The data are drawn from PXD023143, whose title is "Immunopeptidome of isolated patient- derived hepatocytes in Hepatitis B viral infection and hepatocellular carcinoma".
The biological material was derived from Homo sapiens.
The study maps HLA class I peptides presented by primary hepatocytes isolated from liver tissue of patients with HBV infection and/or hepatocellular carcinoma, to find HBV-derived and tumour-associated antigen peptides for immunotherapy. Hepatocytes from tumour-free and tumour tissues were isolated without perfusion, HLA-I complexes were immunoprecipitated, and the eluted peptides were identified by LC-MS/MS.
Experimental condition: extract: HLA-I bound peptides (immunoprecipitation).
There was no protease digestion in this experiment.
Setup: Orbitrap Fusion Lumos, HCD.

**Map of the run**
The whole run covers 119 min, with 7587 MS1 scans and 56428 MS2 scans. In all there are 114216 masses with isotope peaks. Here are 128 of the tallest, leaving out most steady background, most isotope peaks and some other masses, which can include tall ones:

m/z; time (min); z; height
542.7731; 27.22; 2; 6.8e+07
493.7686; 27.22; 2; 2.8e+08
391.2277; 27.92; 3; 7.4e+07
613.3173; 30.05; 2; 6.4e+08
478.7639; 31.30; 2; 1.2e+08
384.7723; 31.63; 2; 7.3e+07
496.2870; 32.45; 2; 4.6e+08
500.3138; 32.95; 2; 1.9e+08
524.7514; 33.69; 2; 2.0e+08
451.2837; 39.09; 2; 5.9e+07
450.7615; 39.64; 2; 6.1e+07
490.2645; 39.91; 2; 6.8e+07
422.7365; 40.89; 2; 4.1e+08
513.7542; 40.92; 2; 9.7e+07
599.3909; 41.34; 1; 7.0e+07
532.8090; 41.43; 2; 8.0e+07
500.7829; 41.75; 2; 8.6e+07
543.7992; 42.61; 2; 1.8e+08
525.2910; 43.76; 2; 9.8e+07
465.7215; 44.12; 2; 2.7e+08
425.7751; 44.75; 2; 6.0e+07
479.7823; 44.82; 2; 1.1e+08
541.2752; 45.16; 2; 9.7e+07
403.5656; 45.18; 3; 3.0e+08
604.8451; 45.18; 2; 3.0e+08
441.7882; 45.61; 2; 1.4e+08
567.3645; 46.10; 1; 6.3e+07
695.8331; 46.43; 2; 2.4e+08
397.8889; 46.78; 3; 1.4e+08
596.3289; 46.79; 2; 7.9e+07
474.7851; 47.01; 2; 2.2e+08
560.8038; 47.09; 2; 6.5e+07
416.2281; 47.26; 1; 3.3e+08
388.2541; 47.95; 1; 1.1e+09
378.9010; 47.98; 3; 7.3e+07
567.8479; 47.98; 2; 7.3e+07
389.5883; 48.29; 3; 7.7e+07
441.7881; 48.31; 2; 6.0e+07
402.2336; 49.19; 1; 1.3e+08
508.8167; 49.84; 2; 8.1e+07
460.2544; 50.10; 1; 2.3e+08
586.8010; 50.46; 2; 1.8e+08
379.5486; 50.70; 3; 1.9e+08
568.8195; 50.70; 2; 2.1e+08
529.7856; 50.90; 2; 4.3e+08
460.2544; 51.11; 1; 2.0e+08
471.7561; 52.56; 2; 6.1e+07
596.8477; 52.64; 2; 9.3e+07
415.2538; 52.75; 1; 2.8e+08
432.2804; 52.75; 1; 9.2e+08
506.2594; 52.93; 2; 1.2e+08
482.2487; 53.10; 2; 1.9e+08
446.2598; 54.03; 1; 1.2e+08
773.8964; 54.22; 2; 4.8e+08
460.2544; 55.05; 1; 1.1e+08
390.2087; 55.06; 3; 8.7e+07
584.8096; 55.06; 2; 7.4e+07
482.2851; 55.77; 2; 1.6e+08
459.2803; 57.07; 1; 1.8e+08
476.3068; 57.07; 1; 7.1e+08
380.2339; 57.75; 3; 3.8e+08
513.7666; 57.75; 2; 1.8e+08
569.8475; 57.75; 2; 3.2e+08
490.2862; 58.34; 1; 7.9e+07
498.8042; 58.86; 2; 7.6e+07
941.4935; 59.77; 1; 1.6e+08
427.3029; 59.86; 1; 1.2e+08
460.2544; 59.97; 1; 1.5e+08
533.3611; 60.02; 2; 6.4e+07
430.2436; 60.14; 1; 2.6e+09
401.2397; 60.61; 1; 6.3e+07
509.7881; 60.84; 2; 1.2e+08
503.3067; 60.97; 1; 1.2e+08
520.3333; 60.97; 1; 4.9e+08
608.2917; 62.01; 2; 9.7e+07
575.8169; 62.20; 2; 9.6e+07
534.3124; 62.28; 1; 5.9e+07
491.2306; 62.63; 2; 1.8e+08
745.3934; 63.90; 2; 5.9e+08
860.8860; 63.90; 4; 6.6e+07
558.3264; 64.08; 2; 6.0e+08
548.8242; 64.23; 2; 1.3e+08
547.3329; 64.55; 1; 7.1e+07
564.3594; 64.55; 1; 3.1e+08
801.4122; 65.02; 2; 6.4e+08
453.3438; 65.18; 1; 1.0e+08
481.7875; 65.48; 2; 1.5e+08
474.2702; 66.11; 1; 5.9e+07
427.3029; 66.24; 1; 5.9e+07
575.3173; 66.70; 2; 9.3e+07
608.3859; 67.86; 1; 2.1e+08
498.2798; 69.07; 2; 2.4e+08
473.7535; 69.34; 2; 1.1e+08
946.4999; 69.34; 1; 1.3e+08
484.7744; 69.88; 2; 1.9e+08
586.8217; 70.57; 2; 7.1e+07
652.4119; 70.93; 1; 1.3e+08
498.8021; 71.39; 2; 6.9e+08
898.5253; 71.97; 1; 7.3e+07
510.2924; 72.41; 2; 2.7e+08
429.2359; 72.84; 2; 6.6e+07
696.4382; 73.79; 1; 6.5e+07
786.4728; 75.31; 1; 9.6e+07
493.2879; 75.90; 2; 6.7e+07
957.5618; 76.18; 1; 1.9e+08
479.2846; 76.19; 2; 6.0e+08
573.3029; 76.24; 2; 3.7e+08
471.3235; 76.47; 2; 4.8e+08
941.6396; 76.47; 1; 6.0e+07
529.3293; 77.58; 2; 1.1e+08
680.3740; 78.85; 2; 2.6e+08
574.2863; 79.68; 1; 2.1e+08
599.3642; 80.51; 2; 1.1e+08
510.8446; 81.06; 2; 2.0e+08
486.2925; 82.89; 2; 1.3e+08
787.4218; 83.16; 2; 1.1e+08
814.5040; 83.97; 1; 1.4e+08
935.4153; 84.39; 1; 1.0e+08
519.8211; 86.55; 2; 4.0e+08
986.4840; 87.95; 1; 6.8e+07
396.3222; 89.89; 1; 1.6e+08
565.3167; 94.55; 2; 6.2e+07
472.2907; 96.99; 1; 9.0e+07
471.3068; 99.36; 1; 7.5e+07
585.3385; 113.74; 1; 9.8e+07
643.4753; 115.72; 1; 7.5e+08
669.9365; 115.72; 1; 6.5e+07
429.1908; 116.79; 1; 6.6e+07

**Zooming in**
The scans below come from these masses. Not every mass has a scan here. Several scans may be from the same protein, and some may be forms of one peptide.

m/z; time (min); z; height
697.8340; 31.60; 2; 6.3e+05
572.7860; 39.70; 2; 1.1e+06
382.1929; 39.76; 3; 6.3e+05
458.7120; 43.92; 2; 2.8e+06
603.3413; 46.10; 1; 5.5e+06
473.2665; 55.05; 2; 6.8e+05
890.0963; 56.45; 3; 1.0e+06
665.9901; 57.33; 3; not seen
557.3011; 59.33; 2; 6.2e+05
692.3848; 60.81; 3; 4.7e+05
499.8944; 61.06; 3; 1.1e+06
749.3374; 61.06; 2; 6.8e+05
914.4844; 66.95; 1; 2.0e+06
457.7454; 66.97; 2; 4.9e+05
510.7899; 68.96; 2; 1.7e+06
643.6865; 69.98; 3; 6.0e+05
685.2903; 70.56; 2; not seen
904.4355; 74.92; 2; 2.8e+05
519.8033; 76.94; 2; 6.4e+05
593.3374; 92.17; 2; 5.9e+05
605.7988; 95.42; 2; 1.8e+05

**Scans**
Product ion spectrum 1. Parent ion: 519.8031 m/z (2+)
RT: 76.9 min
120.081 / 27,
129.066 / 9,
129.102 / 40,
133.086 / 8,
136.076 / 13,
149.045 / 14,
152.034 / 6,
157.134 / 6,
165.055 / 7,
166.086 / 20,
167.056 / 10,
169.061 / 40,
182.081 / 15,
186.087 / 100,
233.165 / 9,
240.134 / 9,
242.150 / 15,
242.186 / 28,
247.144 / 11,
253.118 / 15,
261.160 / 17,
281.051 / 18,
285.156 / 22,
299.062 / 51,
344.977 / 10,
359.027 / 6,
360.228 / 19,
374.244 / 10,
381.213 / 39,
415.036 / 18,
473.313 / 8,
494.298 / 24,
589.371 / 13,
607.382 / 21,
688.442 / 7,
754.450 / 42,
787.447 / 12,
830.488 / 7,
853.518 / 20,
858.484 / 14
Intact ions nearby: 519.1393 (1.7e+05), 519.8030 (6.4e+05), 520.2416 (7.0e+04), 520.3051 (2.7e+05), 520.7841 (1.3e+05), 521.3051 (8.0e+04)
Hits:
1. GQVFLLKSF	confident
Source protein: Transmembrane emp24 domain-containing protein 7 (TMED7, Q9Y3B3)
Fragment annotation:
* 166.086 = y1
* 253.118 = y2
* 381.213 = y3
* 494.298 = y4
* 607.382 = y5
* 754.450 = y6
* 853.518 = y7
* 186.087 = b2
* 285.156 = b3
* 589.371 = y5-H2O
* 169.061 = b2-NH3
* 233.165 = int(FL-CO)
* 242.186 = int(LK)
* 247.144 = int(VF)
* 261.160 = int(FL)
* 360.228 = int(VFL)
* 374.244 = int(FLL)
* 473.313 = int(VFLL)
* 120.081 = immonium F

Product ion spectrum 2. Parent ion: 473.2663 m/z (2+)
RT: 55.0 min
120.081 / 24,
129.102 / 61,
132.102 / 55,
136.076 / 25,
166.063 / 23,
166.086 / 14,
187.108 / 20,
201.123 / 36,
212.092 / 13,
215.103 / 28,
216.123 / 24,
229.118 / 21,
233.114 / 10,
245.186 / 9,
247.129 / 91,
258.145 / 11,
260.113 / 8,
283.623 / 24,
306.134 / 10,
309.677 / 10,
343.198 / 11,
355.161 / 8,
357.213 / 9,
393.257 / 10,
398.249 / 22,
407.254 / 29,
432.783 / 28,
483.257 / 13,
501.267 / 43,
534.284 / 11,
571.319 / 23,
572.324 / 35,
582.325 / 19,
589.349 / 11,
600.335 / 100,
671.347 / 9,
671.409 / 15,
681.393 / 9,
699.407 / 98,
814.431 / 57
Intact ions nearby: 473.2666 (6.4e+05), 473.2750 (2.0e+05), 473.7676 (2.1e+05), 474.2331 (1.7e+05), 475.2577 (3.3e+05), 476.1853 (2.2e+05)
Hits:
1. KEGSVVVDL	confident
Source protein: NAD(P) transhydrogenase, mitochondrial (NNT, Q13423)
Fragment annotation:
* 132.102 = y1
* 247.129 = y2
* 258.145 = b2
* 501.267 = b5
* 600.335 = b6
* 699.407 = b7
* 814.431 = b8
* 229.118 = y2-H2O
* 483.257 = b5-H2O
* 582.325 = b6-H2O
* 681.393 = b7-H2O
* 671.409 = a7
* 187.108 = int(SV)
* 215.103 = int(VD)
* 343.198 = int(GSVV)

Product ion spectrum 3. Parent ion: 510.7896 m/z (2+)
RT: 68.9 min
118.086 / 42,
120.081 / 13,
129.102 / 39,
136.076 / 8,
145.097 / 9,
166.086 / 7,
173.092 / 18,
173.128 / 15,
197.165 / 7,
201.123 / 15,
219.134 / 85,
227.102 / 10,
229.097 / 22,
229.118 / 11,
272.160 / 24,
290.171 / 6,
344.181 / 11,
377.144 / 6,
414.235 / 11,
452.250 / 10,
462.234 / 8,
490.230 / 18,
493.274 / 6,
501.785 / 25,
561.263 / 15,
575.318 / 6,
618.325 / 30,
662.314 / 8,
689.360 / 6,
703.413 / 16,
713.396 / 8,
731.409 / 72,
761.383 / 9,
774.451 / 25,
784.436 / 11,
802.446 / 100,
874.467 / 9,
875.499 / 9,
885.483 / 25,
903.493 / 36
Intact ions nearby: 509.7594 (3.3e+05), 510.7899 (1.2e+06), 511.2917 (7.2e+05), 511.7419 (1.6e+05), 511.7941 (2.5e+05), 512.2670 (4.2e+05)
Hits:
1. KIGDFGLATV	leaning
2. KLGDFGLATV	doubtful
The I/L forms fit the peaks equally well.
Source protein: Serine/threonine-protein kinase A-Raf (ARAF, P10398) (or a close relative)
Fragment annotation, taking the likeliest candidate:
* 118.086 = y1
* 219.134 = y2
* 290.171 = y3
* 414.235 = b4
* 618.325 = b6
* 731.409 = b7
* 802.446 = b8
* 903.493 = b9
* 452.250 = b9²⁺
* 201.123 = y2-H2O
* 272.160 = y3-H2O
* 761.383 = y8-H2O
* 874.467 = y9-H2O
* 713.396 = b7-H2O
* 784.436 = b8-H2O
* 885.483 = b9-H2O
* 703.413 = a7
* 774.451 = a8
* 875.499 = a9
* 501.785 = precursor-H2O²⁺
* 145.097 = int(AT-CO)
* 173.092 = int(AT)
* 377.144 = int(GDFG)
* 120.081 = immonium F

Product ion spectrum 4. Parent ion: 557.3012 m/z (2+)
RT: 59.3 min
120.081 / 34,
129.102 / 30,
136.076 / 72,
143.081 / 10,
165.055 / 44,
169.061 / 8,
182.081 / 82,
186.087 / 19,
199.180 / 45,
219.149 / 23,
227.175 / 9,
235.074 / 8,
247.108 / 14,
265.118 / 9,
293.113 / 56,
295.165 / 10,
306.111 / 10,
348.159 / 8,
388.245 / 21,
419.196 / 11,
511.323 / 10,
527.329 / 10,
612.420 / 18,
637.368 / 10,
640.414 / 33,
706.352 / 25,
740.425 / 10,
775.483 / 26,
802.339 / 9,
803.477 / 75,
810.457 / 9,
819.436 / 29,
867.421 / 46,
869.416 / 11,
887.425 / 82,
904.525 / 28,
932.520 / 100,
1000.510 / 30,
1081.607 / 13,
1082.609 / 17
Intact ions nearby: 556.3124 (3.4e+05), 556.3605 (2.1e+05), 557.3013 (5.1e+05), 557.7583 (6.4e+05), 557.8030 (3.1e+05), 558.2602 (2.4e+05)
Hits:
1. LLGRSIYEY	confident
Source protein: Hypoxia-inducible factor 1-alpha (HIF1A, Q16665)
Fragment annotation:
* 182.081 = y1
* 887.425 = y7
* 1000.510 = y8
* 227.175 = b2
* 527.329 = b5
* 640.414 = b6
* 803.477 = b7
* 932.520 = b8
* 293.113 = y2-H2O
* 869.416 = y7-H2O
* 199.180 = a2
* 612.420 = a6
* 775.483 = a7
* 904.525 = a8
* 136.076 = immonium Y

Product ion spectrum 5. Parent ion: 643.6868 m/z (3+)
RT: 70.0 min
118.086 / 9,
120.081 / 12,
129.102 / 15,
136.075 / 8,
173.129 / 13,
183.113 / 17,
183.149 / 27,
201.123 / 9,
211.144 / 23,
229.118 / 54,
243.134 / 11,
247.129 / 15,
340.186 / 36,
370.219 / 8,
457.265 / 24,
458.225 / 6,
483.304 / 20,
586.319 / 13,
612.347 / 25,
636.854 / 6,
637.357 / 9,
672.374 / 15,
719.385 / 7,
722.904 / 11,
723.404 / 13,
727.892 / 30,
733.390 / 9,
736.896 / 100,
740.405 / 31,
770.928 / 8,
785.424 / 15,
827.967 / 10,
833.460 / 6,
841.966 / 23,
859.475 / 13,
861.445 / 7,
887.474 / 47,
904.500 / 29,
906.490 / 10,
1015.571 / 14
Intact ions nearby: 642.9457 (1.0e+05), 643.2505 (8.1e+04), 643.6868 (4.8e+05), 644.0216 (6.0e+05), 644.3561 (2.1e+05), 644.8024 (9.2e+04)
Hits:
1. RAAALEQFKSLGAEPLEV	confident
Source protein: NAD(P) transhydrogenase, mitochondrial (NNT, Q13423)
Fragment annotation:
* 118.086 = y1
* 247.129 = y2
* 457.265 = y4
* 370.219 = b4
* 483.304 = b5
* 612.347 = b6
* 740.405 = b7
* 887.474 = b8
* 1015.571 = b9
* 636.854 = b12²⁺
* 672.374 = b13²⁺
* 736.896 = b14²⁺
* 785.424 = b15²⁺
* 841.966 = b16²⁺
* 906.490 = b17²⁺
* 229.118 = y2-H2O
* 727.892 = b14-H2O²⁺
* 833.460 = b16-NH3²⁺
* 859.475 = a8
* 173.129 = int(SL-CO)
* 183.113 = int(SL-H2O)
* 183.149 = int(PL-CO)
* 201.123 = int(SL)
* 211.144 = int(PL)
* 243.134 = int(LE)
* 340.186 = int(EPL)
* 120.081 = immonium F
* 637.357 = b12²⁺ M+1

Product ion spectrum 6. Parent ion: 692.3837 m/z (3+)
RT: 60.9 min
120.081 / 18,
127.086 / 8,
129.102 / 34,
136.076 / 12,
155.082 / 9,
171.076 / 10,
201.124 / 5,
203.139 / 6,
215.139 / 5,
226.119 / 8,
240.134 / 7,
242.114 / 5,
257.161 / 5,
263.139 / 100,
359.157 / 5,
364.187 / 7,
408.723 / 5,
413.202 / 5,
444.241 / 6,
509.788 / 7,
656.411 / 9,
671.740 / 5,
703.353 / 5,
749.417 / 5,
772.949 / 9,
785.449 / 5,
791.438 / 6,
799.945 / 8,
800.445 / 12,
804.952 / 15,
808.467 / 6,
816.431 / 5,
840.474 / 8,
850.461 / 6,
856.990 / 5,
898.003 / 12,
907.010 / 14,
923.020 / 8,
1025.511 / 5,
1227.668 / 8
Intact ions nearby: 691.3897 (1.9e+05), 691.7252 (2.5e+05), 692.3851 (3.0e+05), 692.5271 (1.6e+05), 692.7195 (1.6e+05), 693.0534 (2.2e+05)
Hits:
1. KQKTVAELEAEKAATITPF	fairly confident
Source protein: NAD(P) transhydrogenase, mitochondrial (NNT, Q13423)
Fragment annotation:
* 263.139 = y2
* 364.187 = y3
* 257.161 = b2
* 656.411 = b6
* 785.449 = b7
* 1227.668 = b11
* 749.417 = b14²⁺
* 799.945 = b15²⁺
* 907.010 = b17²⁺
* 240.134 = b2-NH3
* 120.081 = b2-H2O²⁺
* 791.438 = b15-NH3²⁺
* 898.003 = b17-H2O²⁺
* 201.124 = int(TV)
* 215.139 = int(TI)
* 800.445 = b15²⁺ M+1

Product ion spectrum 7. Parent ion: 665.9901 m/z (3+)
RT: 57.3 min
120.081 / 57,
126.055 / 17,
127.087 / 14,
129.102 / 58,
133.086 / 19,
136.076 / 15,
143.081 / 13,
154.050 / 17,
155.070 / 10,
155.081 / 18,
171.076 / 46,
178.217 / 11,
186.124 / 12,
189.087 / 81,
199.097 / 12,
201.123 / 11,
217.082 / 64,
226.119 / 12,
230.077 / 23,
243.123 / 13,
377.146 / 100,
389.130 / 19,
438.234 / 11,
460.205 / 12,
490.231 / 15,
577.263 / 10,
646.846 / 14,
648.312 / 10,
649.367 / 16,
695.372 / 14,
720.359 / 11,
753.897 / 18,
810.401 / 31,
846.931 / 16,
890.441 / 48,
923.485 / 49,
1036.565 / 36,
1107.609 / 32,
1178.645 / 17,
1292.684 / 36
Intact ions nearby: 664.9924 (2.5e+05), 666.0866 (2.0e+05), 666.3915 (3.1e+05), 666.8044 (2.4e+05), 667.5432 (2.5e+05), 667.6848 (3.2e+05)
Hits:
1. SESGEDVNAAILDESGKKF	confident
Source protein: Protein disulfide-isomerase A4 (PDIA4, P13667)
Fragment annotation:
* 695.372 = y6
* 810.401 = y7
* 923.485 = y8
* 1036.565 = y9
* 1107.609 = y10
* 1178.645 = y11
* 1292.684 = y12
* 646.846 = y12²⁺
* 753.897 = y14²⁺
* 846.931 = y16²⁺
* 890.441 = y17²⁺
* 217.082 = b2
* 189.087 = a2
* 143.081 = int(AA)
* 186.124 = int(GK)
* 389.130 = int(SGED)
* 120.081 = immonium F

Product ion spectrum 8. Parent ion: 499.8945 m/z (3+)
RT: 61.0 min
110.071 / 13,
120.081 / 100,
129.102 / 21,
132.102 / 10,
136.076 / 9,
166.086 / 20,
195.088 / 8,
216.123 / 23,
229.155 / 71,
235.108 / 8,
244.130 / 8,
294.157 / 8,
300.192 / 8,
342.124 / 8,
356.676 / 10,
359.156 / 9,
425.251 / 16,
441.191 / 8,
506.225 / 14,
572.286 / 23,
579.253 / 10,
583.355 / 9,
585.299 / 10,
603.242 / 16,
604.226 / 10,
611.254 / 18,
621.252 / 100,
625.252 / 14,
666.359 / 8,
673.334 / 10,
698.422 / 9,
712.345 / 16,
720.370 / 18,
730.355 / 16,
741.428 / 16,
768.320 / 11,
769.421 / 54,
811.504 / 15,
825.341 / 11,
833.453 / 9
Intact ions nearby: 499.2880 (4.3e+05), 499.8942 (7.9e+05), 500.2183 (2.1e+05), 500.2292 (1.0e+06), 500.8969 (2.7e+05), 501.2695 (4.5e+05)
Hits:
1. KDDFDFGTM[Oxidation]GHVI	confident
Source protein: NAD(P) transhydrogenase, mitochondrial (NNT, Q13423)
Fragment annotation:
* 132.102 = y1
* 425.251 = y4
* 572.286 = y5
* 673.334 = y6
* 730.355 = y7
* 244.130 = b2
* 359.156 = b3
* 506.225 = b4
* 621.252 = b5
* 768.320 = b6
* 825.341 = b7
* 666.359 = y7-CH4SO
* 712.345 = y7-H2O
* 356.676 = y7-H2O²⁺
* 603.242 = b5-H2O
* 604.226 = b5-NH3
* 625.252 = b11-H2O²⁺
* 195.088 = int(GH)
* 294.157 = int(GHV)
* 342.124 = int(M[Oxidation]GH)
* 441.191 = int(M[Oxidation]GHV)
* 110.071 = immonium H
* 120.081 = immonium F

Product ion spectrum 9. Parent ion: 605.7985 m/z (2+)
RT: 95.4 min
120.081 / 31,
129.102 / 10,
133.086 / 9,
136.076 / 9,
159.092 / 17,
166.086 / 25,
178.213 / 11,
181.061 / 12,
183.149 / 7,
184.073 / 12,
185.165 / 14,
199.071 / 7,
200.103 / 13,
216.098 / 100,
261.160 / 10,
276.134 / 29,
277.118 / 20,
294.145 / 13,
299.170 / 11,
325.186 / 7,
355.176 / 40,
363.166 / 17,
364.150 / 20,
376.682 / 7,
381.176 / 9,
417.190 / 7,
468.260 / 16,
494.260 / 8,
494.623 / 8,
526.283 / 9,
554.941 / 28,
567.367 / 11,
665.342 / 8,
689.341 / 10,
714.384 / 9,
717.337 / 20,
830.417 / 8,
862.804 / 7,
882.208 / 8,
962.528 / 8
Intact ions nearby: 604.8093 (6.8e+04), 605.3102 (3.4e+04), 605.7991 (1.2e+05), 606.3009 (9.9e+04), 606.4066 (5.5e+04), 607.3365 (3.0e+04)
Hits:
1. SQFPAWISQF	confident
Source protein: SUN domain-containing protein 2 (SUN2, Q9UH99)
Fragment annotation:
* 166.086 = y1
* 294.145 = y2
* 381.176 = y3
* 494.260 = y4
* 216.098 = b2
* 363.166 = b3
* 717.337 = b6
* 830.417 = b7
* 276.134 = y2-H2O
* 277.118 = y2-NH3
* 364.150 = y3-NH3
* 199.071 = b2-NH3
* 689.341 = a6
* 355.176 = int(PAW)
* 468.260 = int(PAWI)
* 120.081 = immonium F
* 159.092 = immonium W

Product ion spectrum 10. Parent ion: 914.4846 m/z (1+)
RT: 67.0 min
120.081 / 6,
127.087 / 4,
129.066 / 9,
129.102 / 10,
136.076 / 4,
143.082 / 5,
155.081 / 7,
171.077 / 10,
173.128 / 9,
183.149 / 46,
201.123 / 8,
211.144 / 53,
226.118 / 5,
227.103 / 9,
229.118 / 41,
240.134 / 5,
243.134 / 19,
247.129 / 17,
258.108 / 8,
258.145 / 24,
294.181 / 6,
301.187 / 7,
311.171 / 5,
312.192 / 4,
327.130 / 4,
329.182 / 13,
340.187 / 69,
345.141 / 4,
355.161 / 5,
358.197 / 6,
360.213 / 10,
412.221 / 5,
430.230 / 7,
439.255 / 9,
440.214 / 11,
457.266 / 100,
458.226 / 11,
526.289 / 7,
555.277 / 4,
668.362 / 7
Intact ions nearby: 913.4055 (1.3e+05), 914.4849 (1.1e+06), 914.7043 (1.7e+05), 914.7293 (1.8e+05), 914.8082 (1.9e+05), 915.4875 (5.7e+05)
Hits:
1. SLGAEPLEV	confident
Source protein: NAD(P) transhydrogenase, mitochondrial (NNT, Q13423)
Fragment annotation:
* 247.129 = y2
* 360.213 = y3
* 457.266 = y4
* 201.123 = b2
* 258.145 = b3
* 329.182 = b4
* 458.226 = b5
* 555.277 = b6
* 668.362 = b7
* 229.118 = y2-H2O
* 439.255 = y4-H2O
* 311.171 = b4-H2O
* 440.214 = b5-H2O
* 173.128 = a2
* 301.187 = a4
* 430.230 = a5
* 258.108 = int(GAE)
* 340.187 = int(EPL)
* 355.161 = int(GAEP)

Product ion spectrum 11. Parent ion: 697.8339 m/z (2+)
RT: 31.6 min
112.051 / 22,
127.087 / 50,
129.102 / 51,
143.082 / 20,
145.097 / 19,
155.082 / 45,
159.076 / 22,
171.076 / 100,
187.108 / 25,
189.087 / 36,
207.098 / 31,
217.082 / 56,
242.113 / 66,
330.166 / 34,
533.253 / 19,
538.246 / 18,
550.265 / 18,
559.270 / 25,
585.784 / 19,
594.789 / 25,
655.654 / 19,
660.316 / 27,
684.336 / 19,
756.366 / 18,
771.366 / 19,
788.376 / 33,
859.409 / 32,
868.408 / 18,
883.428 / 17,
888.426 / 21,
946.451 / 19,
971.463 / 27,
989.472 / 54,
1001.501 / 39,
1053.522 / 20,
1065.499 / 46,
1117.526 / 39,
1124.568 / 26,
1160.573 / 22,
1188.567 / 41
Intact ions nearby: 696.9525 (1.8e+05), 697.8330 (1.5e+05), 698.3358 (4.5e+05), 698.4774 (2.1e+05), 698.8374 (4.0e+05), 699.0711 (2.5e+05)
Hits:
1. TDLPSRM[Oxidation]ATQAST	confident
Source protein: NAD(P) transhydrogenase, mitochondrial (NNT, Q13423)
Fragment annotation:
* 207.098 = y2
* 1065.499 = y10
* 533.253 = y10²⁺
* 217.082 = b2
* 330.166 = b3
* 888.426 = b8
* 989.472 = b9
* 1117.526 = b10
* 559.270 = b10²⁺
* 1188.567 = b11
* 594.789 = b11²⁺
* 1001.501 = y10-CH4SO
* 1160.573 = y11-H2O
* 971.463 = b9-H2O
* 550.265 = b10-H2O²⁺
* 1124.568 = b11-CH4SO
* 585.784 = b11-H2O²⁺
* 189.087 = a2
* 159.076 = int(AS)
* 660.316 = int(PSRM[Oxidation]AT)

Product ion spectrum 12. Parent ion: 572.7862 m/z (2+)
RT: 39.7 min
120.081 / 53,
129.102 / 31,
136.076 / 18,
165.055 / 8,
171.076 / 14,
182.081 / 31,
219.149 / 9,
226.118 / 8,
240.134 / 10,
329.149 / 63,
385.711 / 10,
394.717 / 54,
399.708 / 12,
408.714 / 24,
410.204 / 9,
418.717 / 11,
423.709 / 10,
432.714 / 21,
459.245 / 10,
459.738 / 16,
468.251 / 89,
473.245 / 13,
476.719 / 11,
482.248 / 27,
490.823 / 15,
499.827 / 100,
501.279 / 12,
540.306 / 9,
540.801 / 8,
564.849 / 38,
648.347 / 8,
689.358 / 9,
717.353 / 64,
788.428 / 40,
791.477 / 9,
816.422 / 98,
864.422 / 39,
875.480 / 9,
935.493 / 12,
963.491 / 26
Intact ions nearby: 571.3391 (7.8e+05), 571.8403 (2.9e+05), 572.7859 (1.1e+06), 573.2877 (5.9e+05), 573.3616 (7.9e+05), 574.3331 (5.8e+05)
Hits:
1. RSKESEVFY	confident
Source protein: Hypoxia-inducible factor 1-alpha (HIF1A, Q16665)
Fragment annotation:
* 182.081 = y1
* 329.149 = y2
* 501.279 = b4
* 717.353 = b6
* 816.422 = b7
* 408.714 = b7²⁺
* 963.491 = b8
* 482.248 = b8²⁺
* 399.708 = b7-H2O²⁺
* 473.245 = b8-H2O²⁺
* 689.358 = a6
* 788.428 = a7
* 935.493 = a8
* 120.081 = immonium F
* 136.076 = immonium Y

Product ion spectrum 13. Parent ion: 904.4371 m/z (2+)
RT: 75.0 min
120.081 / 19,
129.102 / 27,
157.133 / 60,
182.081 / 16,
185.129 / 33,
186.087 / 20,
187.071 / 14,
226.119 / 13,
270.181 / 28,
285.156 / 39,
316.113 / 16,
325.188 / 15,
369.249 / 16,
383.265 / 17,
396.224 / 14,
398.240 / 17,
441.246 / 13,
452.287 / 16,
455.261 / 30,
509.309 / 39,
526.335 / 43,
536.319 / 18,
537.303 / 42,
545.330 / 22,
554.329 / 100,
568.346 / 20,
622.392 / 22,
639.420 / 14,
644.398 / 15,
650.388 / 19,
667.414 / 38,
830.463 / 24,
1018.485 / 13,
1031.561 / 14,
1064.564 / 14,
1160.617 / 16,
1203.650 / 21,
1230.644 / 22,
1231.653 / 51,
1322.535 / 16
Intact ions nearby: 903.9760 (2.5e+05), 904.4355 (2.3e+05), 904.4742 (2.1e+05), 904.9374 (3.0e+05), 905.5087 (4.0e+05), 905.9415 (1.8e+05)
Hits:
1. AIADEEDYAGEVKDLGL	fairly confident
Source protein: Protein disulfide-isomerase A4 (PDIA4, P13667)
Fragment annotation:
* 545.330 = y5
* 644.398 = y6
* 830.463 = y8
* 1064.564 = y10
* 185.129 = b2
* 157.133 = a2

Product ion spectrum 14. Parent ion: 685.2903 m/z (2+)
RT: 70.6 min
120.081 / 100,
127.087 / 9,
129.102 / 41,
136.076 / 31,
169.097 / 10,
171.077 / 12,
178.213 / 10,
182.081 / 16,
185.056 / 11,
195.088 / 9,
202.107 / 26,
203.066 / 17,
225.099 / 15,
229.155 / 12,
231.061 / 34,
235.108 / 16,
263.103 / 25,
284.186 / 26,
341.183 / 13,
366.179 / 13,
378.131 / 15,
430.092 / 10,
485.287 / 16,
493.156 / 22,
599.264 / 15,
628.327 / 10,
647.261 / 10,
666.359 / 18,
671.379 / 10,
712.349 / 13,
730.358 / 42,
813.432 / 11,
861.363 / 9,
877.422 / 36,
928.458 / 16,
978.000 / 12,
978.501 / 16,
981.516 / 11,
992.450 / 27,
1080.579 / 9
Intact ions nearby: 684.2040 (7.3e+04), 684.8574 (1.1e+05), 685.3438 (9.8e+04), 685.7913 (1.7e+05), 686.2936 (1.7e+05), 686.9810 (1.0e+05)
Compared with scan 8, the neutral mass is about 128.10 Da lighter. Shared peaks include that scan's y7. Shifted by that mass: scan 8's b3 to 231.061 (b2 here), b4 to 378.131 (b3 here), b5 to 493.156 (b4 here).
Hits:
1. DDFDFGTM[Oxidation]GHVI	fairly confident
Source protein: NAD(P) transhydrogenase, mitochondrial (NNT, Q13423)
Fragment annotation:
* 730.358 = y7
* 877.422 = y8
* 992.450 = y9
* 231.061 = b2
* 378.131 = b3
* 493.156 = b4
* 666.359 = y7-CH4SO
* 712.349 = y7-H2O
* 928.458 = y9-CH4SO
* 203.066 = a2
* 120.081 = immonium F

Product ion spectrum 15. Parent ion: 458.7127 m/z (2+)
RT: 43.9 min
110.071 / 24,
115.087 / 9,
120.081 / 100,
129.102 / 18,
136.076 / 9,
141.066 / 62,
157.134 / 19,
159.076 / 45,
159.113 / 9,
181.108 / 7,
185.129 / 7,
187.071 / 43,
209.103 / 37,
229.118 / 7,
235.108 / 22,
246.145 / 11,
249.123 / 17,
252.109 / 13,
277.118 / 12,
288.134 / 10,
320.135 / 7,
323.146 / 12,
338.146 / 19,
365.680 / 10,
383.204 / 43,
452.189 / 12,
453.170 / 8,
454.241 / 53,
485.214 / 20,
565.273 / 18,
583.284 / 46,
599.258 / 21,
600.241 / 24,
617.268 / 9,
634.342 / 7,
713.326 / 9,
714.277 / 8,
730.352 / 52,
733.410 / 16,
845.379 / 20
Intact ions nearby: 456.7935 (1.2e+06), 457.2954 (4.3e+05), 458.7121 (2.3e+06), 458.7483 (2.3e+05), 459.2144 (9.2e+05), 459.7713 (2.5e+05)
Hits:
1. ADFEAHNI	confident
Source protein: GMP synthase [glutamine-hydrolyzing] (GMPS, P49915)
Fragment annotation:
* 246.145 = y2
* 383.204 = y3
* 454.241 = y4
* 583.284 = y5
* 730.352 = y6
* 365.680 = y6²⁺
* 845.379 = y7
* 187.071 = b2
* 229.118 = y2-NH3
* 565.273 = y5-H2O
* 713.326 = y6-NH3
* 159.076 = a2
* 181.108 = int(AH-CO)
* 209.103 = int(AH)
* 249.123 = int(FE-CO)
* 252.109 = int(HN)
* 277.118 = int(FE)
* 320.135 = int(EAH-H2O)
* 323.146 = int(AHN)
* 338.146 = int(EAH)
* 452.189 = int(EAHN)
* 485.214 = int(FEAH)
* 110.071 = immonium H
* 120.081 = immonium F

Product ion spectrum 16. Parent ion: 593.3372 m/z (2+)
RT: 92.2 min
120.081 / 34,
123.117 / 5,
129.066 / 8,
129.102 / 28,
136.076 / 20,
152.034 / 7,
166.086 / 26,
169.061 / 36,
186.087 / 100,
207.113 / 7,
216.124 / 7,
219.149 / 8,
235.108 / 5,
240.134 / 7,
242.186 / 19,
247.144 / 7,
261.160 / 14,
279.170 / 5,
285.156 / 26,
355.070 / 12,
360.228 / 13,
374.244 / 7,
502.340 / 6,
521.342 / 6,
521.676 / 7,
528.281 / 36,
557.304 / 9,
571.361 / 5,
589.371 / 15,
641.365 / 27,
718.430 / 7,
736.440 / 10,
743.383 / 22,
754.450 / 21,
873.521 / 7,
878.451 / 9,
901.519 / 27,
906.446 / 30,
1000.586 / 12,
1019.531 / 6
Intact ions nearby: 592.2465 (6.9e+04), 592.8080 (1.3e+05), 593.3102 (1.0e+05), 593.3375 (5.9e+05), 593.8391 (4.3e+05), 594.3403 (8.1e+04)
Against scan 1, the neutral mass is about 147.07 Da heavier. Recurring here: scan 1's b2, b3 and y1. Moved by the same mass: that scan's y3 to 528.281 (y4 here), y4 to 641.365 (y5 here), y5 to 754.450 (y6 here), y6 to 901.519 (y7 here), y7 to 1000.586 (y8 here).
Hits:
1. GQVFLLKSFF	confident
Source protein: Transmembrane emp24 domain-containing protein 7 (TMED7, Q9Y3B3)
Fragment annotation:
* 166.086 = y1
* 528.281 = y4
* 641.365 = y5
* 754.450 = y6
* 901.519 = y7
* 1000.586 = y8
* 186.087 = b2
* 285.156 = b3
* 873.521 = b8
* 736.440 = y6-H2O
* 169.061 = b2-NH3
* 207.113 = int(SF-CO)
* 219.149 = int(VF-CO)
* 235.108 = int(SF)
* 242.186 = int(LK)
* 247.144 = int(VF)
* 261.160 = int(FL)
* 360.228 = int(VFL)
* 374.244 = int(FLL)
* 502.340 = int(FLLK)
* 120.081 = immonium F

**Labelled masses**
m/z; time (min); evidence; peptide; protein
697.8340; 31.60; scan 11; TDLPSRM[Oxidation]ATQAST; NNT
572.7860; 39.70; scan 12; RSKESEVFY; HIF1A
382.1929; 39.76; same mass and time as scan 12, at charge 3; RSKESEVFY; HIF1A
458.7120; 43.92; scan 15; ADFEAHNI; GMPS
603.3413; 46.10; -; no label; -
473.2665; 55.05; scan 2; KEGSVVVDL; NNT
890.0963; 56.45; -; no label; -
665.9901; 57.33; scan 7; SESGEDVNAAILDESGKKF; PDIA4
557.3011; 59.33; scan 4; LLGRSIYEY; HIF1A
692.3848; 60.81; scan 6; KQKTVAELEAEKAATITPF; NNT
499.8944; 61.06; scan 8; KDDFDFGTM[Oxidation]GHVI; NNT
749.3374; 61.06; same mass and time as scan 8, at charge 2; KDDFDFGTM[Oxidation]GHVI; NNT
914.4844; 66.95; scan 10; SLGAEPLEV; NNT
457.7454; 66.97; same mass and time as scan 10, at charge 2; SLGAEPLEV; NNT
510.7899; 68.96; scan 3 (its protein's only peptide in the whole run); KIGDFGLATV (I or L uncertain); ARAF (or a close relative) (rests on one peptide)
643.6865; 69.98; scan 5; RAAALEQFKSLGAEPLEV; NNT
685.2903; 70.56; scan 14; DDFDFGTM[Oxidation]GHVI; NNT
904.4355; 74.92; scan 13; AIADEEDYAGEVKDLGL; PDIA4
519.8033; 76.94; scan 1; GQVFLLKSF; TMED7
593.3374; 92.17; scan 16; GQVFLLKSFF; TMED7
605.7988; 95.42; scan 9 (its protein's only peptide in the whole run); SQFPAWISQF; SUN2 (rests on one peptide)

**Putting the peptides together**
- Scans 1 and 16: 2 peptides of Transmembrane emp24 domain-containing protein 7 (TMED7, Q9Y3B3). These scans cover residues 203-212 of its 224 residues.
- Scans 2, 5, 6, 8, 10, 11 and 14: 7 peptides of NAD(P) transhydrogenase, mitochondrial (NNT, Q13423). These scans cover residues 259-276, 338-346, 374-386, 411-423 and 451-469 of its 1086 residues.
- Scans 4 and 12: 2 peptides of Hypoxia-inducible factor 1-alpha (HIF1A, Q16665). These scans cover residues 30-38 and 270-278 of its 826 residues.
- Scans 7 and 13: 2 peptides of Protein disulfide-isomerase A4 (PDIA4, P13667). These scans cover residues 451-486 of its 645 residues.